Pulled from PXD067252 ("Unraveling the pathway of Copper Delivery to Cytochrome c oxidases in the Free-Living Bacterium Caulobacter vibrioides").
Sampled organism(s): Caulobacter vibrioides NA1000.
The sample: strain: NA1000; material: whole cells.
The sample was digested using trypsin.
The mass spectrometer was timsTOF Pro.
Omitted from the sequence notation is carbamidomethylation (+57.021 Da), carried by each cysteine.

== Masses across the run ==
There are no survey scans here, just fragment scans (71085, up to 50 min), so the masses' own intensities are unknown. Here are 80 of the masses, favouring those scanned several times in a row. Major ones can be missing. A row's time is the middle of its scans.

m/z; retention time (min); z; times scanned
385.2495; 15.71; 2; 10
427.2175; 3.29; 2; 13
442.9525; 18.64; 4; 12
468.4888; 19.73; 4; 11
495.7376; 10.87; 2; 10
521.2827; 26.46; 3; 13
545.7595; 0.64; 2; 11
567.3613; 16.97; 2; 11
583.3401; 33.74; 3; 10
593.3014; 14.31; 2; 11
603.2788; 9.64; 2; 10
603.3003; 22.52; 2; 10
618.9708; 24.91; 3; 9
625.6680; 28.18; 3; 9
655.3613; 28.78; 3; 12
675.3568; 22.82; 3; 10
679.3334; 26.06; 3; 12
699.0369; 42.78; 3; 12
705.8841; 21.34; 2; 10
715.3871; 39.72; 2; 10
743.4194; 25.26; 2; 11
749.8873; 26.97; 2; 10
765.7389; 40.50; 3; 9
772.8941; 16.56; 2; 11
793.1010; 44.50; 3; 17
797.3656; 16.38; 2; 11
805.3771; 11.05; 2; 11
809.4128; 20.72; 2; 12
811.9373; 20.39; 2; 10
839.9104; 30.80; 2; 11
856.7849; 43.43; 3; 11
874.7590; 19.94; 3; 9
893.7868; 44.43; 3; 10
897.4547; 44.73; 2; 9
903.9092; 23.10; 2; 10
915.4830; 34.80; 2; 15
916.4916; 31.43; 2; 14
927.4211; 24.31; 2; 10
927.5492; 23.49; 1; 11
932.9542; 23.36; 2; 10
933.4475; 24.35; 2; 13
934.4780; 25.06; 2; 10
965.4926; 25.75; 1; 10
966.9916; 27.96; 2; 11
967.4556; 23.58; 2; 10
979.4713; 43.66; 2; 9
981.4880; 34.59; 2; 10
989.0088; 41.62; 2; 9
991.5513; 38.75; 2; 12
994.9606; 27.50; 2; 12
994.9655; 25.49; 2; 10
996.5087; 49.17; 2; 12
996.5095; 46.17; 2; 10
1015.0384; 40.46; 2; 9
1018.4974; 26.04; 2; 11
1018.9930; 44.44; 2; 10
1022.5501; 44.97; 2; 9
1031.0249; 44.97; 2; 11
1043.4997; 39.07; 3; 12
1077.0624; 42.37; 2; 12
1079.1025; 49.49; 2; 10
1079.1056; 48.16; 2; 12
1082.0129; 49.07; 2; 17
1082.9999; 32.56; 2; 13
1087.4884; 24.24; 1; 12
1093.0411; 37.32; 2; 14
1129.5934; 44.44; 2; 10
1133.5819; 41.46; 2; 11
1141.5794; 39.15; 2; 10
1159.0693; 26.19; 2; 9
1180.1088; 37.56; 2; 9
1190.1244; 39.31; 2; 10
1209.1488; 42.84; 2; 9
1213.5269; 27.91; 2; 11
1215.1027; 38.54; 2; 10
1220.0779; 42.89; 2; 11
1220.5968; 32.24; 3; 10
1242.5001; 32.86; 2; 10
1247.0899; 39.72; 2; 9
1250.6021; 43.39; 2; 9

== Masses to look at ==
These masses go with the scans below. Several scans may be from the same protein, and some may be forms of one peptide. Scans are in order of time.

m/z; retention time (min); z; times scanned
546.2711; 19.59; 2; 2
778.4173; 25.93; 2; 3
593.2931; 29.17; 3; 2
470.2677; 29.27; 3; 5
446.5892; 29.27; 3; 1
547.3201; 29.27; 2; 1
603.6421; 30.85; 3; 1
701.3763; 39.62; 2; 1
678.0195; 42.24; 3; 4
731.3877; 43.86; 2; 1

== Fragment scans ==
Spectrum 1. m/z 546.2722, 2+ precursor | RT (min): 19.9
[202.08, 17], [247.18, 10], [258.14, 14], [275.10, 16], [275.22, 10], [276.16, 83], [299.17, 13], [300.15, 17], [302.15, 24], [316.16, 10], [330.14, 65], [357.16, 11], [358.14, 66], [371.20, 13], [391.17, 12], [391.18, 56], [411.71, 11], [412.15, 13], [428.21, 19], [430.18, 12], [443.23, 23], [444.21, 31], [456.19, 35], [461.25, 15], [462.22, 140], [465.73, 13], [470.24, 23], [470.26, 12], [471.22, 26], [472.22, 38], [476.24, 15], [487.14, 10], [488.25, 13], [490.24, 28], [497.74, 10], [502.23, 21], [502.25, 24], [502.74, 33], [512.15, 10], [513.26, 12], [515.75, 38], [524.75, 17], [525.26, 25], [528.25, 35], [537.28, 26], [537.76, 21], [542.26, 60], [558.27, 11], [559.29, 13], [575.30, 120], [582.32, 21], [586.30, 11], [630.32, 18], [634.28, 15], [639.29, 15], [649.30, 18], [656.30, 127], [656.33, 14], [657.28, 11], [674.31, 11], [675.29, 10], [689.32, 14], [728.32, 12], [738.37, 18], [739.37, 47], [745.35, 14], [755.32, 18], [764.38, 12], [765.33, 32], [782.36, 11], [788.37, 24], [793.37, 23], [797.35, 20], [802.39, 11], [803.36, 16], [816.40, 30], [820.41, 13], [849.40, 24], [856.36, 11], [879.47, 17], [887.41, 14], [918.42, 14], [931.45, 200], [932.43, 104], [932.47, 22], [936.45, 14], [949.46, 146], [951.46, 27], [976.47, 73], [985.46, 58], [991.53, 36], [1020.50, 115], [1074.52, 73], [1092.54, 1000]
Marked peaks: 258.14 is y2-H2O; 276.16 is y2; 300.15 is internal LAD; 391.18 is y3; 444.21 is y4-H2O; 462.22 is y4; 488.25 is internal QT(-h2o)YL; 537.76 is parent-NH3(2+); 558.27 is y5-NH3; 575.30 is y5; 630.32 is b6; 738.37 is y6; 816.40 is b8; 931.45 is y8-H2O; 932.43 is y8-NH3; 949.46 is y8; 1020.50 is y9
Likeliest peptide: AAQT(-h2o)YLADEK, 90%
Protein: Peptidase, M16 family (CCNA_02721, A0A0H3CCX1)

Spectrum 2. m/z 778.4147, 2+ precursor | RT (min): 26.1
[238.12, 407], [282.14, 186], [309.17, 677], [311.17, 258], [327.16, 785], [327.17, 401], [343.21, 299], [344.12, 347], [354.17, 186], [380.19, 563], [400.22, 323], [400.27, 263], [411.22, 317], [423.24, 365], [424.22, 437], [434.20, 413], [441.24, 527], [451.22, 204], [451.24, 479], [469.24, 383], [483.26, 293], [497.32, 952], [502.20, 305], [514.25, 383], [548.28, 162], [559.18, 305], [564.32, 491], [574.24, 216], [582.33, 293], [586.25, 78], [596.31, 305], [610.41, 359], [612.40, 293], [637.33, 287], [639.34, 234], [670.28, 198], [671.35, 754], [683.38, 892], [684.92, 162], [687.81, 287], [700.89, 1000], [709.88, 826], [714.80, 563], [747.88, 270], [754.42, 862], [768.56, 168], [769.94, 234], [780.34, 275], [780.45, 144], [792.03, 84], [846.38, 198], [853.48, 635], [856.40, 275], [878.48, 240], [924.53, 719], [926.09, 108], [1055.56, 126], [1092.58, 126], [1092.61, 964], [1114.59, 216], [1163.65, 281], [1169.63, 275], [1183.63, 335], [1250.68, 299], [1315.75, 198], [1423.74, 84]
Marked peaks: 400.27 is y3; 483.26 is b5-H2O; 497.32 is y4; 610.41 is y5; 671.35 is y12(2+); 924.53 is y8; 1055.56 is y9; 1183.63 is y10
Likeliest peptide: TLSAQMEGQLPPKR, 99%
Protein: Peptidase, M16 family (CCNA_02721, A0A0H3CCX1)

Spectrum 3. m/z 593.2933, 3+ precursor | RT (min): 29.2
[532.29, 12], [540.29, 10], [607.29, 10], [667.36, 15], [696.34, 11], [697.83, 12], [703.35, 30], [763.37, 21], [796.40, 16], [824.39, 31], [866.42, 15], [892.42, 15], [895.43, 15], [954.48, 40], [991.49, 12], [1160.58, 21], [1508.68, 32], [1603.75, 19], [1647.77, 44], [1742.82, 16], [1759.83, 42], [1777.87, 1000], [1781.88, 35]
Marked peaks: 532.29 is b4; 540.29 is y4-NH3; 703.35 is y5-NH3; 796.40 is a6; 824.39 is b6; 866.42 is y6-NH3; 895.43 is b7; 954.48 is y7; 1508.68 is y11; 1603.75 is b12; 1777.87 is parent
Likeliest peptide: IRDFYEAYYRPER, 90%
Protein: Peptidase, M16 family (CCNA_02721, A0A0H3CCX1)

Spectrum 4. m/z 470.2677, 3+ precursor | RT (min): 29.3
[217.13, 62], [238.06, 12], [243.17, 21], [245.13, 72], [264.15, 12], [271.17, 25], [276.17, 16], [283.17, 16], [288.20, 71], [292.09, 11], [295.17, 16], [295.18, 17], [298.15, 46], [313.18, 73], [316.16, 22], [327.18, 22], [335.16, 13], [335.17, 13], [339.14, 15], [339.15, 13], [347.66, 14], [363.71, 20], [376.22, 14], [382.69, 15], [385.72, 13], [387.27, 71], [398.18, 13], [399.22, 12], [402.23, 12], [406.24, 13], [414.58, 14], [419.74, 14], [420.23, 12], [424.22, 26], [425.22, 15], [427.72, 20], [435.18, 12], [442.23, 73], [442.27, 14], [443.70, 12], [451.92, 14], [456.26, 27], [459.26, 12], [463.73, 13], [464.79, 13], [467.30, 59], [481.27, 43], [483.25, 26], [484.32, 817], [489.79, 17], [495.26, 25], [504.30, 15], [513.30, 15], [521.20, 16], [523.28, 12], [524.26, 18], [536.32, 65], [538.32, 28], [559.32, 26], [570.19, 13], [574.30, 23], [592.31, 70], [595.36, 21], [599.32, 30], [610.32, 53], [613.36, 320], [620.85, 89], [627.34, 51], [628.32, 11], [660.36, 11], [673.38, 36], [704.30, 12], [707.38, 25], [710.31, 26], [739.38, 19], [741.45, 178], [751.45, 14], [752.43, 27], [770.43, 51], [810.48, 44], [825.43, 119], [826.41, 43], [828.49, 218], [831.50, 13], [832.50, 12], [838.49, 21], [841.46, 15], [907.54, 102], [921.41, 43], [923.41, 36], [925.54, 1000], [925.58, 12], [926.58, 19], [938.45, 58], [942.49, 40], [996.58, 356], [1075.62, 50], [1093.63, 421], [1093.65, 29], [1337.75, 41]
Marked peaks: 217.13 is internal PF-CO; 245.13 is internal PF; 271.17 is y2-NH3; 288.20 is y2; 295.18 is internal PSK-H2O; 298.15 is b3-H2O; 313.18 is internal PSK; 316.16 is b3; 387.27 is y3; 406.24 is y7-NH3(2+); 442.23 is internal PSKE; 467.30 is y4-NH3; 481.27 is internal PAPSK; 484.32 is y4; 489.79 is y9-H2O(2+); 538.32 is y10-H2O(2+); 610.32 is internal PAPSKE; 613.36 is y5; 620.85 is y11(2+); 741.45 is y6; 810.48 is y7-H2O; 828.49 is y7; 907.54 is y8-H2O; 925.54 is y8; 996.58 is y9; 1075.62 is y10-H2O; 1093.63 is y10; 1337.75 is y12
Likeliest peptide: APFPAPSKEPVIR, 99%
Protein: Peptidase, M16 family (CCNA_02721, A0A0H3CCX1)

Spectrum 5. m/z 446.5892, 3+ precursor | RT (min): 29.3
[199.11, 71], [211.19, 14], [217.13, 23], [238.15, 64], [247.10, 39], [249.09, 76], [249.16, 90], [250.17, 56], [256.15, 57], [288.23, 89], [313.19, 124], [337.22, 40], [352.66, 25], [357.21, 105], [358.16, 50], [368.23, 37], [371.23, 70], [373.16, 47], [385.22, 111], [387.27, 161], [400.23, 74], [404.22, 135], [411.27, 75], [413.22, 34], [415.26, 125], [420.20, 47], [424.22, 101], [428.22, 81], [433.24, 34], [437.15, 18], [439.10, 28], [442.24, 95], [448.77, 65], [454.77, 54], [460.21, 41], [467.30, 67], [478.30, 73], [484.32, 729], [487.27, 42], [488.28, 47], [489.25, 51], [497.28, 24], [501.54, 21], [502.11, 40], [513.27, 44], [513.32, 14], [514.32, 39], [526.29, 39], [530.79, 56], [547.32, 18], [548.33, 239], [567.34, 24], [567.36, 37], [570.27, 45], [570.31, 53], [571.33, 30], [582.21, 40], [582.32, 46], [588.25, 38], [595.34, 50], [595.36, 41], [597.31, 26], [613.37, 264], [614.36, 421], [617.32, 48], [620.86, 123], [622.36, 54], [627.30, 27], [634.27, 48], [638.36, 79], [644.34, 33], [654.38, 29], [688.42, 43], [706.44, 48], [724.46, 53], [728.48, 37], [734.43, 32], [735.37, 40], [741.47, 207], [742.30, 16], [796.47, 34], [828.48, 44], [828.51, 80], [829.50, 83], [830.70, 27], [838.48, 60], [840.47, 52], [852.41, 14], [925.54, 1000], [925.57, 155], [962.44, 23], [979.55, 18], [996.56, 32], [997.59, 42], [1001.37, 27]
Against scan 4, the neutral mass is about 71.04 Da lighter. Shared peaks include scan 4's y3, y4, y5, y6, y7, y8 and y11(2+).
Marked peaks: 217.13 is a2; 371.23 is y6(2+); 385.22 is a4; 387.27 is y3; 413.22 is b4; 454.77 is y8-NH3(2+); 467.30 is y4-NH3; 484.32 is y4; 547.32 is y10(2+); 582.32 is b11(2+); 595.36 is y5-H2O; 597.31 is b6; 613.37 is y5; 620.86 is y11(2+); 741.47 is y6; 828.48 is y7; 925.54 is y8; 979.55 is y9-NH3
Likeliest peptide: PFPAPSKEPVIR, 99%
Protein: Peptidase, M16 family (CCNA_02721, A0A0H3CCX1)

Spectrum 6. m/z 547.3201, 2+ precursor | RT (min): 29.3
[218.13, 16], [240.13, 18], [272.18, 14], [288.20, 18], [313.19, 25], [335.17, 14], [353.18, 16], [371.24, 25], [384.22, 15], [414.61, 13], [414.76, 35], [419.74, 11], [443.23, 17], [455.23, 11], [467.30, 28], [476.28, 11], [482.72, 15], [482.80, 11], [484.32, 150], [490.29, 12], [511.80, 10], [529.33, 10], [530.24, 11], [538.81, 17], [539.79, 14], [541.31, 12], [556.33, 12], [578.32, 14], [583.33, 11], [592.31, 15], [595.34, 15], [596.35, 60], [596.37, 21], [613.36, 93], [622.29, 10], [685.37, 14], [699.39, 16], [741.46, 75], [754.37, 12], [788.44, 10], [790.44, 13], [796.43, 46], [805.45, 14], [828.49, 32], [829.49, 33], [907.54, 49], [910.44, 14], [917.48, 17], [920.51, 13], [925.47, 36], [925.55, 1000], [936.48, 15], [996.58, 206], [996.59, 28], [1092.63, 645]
Against scan 5, this peptide measures about 244.12 Da lighter. Shared peaks include scan 5's y4, y5, y6, y6(2+), y7 and y8. Shifted by that mass: that scan's b6 to 353.18 (b4 here).
Marked peaks: 288.20 is y2; 313.19 is internal PSK; 335.17 is b4-H2O; 353.18 is b4; 371.24 is y6(2+); 414.76 is y7(2+); 467.30 is y4-NH3; 484.32 is y4; 538.81 is parent-NH3(2+); 592.31 is b6-H2O; 596.35 is y5-NH3; 613.36 is y5; 741.46 is y6; 788.44 is b8-H2O; 828.49 is y7; 829.49 is y7 13C; 907.54 is y8-H2O; 925.55 is y8; 996.58 is y9
Likeliest peptide: PAPSKEPVIR, 99%
Protein: Peptidase, M16 family (CCNA_02721, A0A0H3CCX1)

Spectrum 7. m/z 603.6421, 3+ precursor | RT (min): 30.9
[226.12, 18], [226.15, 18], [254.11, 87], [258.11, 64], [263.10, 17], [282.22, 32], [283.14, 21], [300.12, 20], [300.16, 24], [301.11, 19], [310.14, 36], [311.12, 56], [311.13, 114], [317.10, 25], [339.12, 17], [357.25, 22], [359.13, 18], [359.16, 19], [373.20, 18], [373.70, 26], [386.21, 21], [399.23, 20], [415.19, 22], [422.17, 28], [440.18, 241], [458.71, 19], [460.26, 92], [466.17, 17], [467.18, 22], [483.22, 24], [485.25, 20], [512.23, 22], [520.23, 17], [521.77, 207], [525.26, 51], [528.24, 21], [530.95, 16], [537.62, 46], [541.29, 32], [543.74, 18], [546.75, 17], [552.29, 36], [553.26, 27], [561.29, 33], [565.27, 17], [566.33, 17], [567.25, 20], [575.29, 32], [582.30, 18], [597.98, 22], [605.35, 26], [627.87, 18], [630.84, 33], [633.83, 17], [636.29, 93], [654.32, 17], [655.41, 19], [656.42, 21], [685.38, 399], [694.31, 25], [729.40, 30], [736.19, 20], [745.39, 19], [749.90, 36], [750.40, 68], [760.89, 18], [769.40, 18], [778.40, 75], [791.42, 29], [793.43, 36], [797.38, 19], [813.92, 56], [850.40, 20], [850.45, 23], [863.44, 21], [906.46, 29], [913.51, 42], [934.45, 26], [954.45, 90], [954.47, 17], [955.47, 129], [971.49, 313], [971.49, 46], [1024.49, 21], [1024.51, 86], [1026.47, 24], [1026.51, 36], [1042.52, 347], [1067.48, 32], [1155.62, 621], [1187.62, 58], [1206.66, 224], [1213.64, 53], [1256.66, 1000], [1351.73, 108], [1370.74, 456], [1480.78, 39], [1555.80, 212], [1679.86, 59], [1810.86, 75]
Marked peaks: 226.12 is a3; 254.11 is b3; 258.11 is internal AGE; 283.14 is a4; 300.16 is internal GEL; 311.13 is b4; 373.20 is y6(2+); 422.17 is b5-H2O; 440.18 is b5; 460.26 is y3; 512.23 is internal PEAVD; 521.77 is y9(2+); 525.26 is a6; 553.26 is b6; 575.29 is y4; 597.98 is parent-NH3(3+); 636.29 is b7-H2O; 654.32 is b7; 685.38 is y12(2+); 745.39 is y6; 749.90 is y13(2+); 769.40 is y14-H2O(2+); 778.40 is y14(2+); 813.92 is y15(2+); 954.47 is y8-NH3; 971.49 is y8; 1024.51 is y9-H2O; 1042.52 is y9; 1155.62 is y10; 1256.66 is y11; 1351.73 is y12-H2O; 1480.78 is y13-H2O; 1555.80 is y14; 1679.86 is y16-H2O
Likeliest peptide: (pyro)-EAAGELTIAPEAVDRER, 75%
Protein: Peptidase, M16 family (CCNA_02721, A0A0H3CCX1), if the peptide is right

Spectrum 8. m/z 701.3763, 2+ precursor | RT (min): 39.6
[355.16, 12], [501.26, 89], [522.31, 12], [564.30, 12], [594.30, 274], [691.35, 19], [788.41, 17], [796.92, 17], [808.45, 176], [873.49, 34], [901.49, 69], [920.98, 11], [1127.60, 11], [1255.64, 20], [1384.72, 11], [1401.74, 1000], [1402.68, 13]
Marked peaks: 355.16 is internal PGAE; 501.26 is y5; 594.30 is b6; 691.35 is b7; 788.41 is b8; 808.45 is y8; 873.49 is a9; 901.49 is b9; 1255.64 is b13; 1401.74 is parent
Likeliest peptide: PARPGDPPLPGAEK, 90%
Protein: Peptidase, M16 family (CCNA_02721, A0A0H3CCX1)

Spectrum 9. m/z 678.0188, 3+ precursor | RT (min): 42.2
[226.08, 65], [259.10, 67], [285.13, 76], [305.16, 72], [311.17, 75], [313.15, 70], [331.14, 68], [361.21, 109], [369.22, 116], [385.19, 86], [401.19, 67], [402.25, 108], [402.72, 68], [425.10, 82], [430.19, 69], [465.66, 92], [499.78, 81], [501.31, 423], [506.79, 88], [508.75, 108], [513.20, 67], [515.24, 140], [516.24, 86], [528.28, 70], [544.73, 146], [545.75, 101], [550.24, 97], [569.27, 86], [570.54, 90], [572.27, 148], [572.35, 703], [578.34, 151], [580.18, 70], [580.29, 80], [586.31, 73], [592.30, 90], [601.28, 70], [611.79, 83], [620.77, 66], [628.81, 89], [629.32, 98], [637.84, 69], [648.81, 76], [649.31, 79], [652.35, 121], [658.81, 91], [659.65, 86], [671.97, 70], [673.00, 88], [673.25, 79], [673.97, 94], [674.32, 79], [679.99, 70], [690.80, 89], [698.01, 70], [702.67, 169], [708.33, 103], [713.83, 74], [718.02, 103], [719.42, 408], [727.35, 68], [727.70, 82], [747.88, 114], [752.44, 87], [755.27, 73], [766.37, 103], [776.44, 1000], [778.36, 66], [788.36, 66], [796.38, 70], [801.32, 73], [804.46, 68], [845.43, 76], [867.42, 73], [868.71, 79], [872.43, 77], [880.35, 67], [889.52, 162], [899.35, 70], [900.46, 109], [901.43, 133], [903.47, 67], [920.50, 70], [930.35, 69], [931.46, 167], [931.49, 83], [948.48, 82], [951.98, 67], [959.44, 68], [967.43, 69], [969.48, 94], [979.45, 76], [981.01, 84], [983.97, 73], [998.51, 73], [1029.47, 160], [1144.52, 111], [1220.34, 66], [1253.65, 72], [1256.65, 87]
Marked peaks: 402.25 is y3; 501.31 is y4; 515.24 is b9(2+); 572.27 is b10(2+); 572.35 is y5; 628.81 is b11(2+); 648.81 is b12-NH3(2+); 649.31 is b12-NH3(2+) 13C; 719.42 is y6; 766.37 is b14(2+); 776.44 is y7; 889.52 is y8; 900.46 is b8; 931.46 is y16(2+); 981.01 is y17(2+); 1029.47 is b9
Likeliest peptide: AVDERDTLENLGFAVLNR, 99%
Protein: Peptidase, M16 family (CCNA_02721, A0A0H3CCX1)

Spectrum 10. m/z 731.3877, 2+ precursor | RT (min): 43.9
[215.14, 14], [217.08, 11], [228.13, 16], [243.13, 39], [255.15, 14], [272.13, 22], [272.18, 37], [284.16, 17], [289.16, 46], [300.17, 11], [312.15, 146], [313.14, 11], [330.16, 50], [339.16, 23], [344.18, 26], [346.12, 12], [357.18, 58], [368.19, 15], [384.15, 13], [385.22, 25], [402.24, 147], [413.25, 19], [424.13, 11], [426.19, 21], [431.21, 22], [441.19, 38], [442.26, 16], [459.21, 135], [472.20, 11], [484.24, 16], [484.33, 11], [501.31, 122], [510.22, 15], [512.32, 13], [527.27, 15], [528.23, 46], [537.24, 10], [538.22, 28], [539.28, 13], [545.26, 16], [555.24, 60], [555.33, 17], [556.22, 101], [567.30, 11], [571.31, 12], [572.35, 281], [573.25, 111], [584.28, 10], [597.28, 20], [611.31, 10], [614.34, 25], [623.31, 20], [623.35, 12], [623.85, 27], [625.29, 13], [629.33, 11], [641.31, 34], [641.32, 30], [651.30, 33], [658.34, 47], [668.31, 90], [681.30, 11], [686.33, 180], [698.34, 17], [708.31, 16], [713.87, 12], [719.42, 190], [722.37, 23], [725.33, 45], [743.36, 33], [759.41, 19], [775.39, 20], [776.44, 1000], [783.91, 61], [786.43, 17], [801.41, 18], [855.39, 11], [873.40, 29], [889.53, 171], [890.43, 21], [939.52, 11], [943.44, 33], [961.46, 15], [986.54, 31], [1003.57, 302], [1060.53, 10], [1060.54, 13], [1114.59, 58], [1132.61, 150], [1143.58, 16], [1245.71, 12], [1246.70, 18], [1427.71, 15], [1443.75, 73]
Against scan 9, this peptide measures about 570.27 Da lighter. Shared peaks include scan 9's y3, y4, y5, y6, y7 and y8. Shifted by that mass: scan 9's b9 to 459.21 (b4 here).
Marked peaks: 215.14 is internal TL; 217.08 is b2; 228.13 is internal NL; 243.13 is internal LE; 272.13 is y2-NH3; 289.16 is y2; 312.15 is b3-H2O; 330.16 is b3; 344.18 is internal TLE; 357.18 is internal LEN; 385.22 is y3-NH3; 402.24 is y3; 431.21 is a4; 441.19 is b4-H2O; 459.21 is b4; 501.31 is y4; 545.26 is a5; 555.24 is b5-H2O; 555.33 is y5-NH3; 556.22 is b5-NH3; 572.35 is y5; 573.25 is b5; 614.34 is y11-H2O(2+); 623.35 is y11(2+); 658.34 is a6; 686.33 is b6; 719.42 is y6; 743.36 is b7; 759.41 is y7-NH3; 776.44 is y7; 873.40 is b8-NH3; 889.53 is y8; 890.43 is b8; 961.46 is b9; 986.54 is y9-NH3; 1003.57 is y9; 1060.53 is b10; 1114.59 is y10-H2O; 1132.61 is y10; 1245.71 is y11; 1246.70 is y11 13C
Likeliest peptide: DTLENLGFAVLNR, 99%
Protein: Peptidase, M16 family (CCNA_02721, A0A0H3CCX1)

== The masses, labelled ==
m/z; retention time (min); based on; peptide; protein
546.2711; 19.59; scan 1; AAQT(-h2o)YLADEK; Peptidase, M16 family (A0A0H3CCX1)
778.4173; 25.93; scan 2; TLSAQMEGQLPPKR; Peptidase, M16 family (A0A0H3CCX1)
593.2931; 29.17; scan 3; IRDFYEAYYRPER; Peptidase, M16 family (A0A0H3CCX1)
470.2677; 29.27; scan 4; APFPAPSKEPVIR; Peptidase, M16 family (A0A0H3CCX1)
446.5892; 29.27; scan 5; PFPAPSKEPVIR; Peptidase, M16 family (A0A0H3CCX1)
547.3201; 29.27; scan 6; PAPSKEPVIR; Peptidase, M16 family (A0A0H3CCX1)
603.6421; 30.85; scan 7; (pyro)-EAAGELTIAPEAVDRER (uncertain); Peptidase, M16 family (A0A0H3CCX1), if the peptide is right
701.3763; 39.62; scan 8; PARPGDPPLPGAEK; Peptidase, M16 family (A0A0H3CCX1)
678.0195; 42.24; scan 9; AVDERDTLENLGFAVLNR; Peptidase, M16 family (A0A0H3CCX1)
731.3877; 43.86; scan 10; DTLENLGFAVLNR; Peptidase, M16 family (A0A0H3CCX1)

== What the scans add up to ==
- Scans 1, 2, 3, 4, 5, 6, 8, 9 and 10: 9 peptides of Peptidase, M16 family (CCNA_02721, A0A0H3CCX1). These scans cover residues 222-235, 252-264, 339-356, 764-790 and 952-961 of its 976 residues. Scan 7 may belong here too.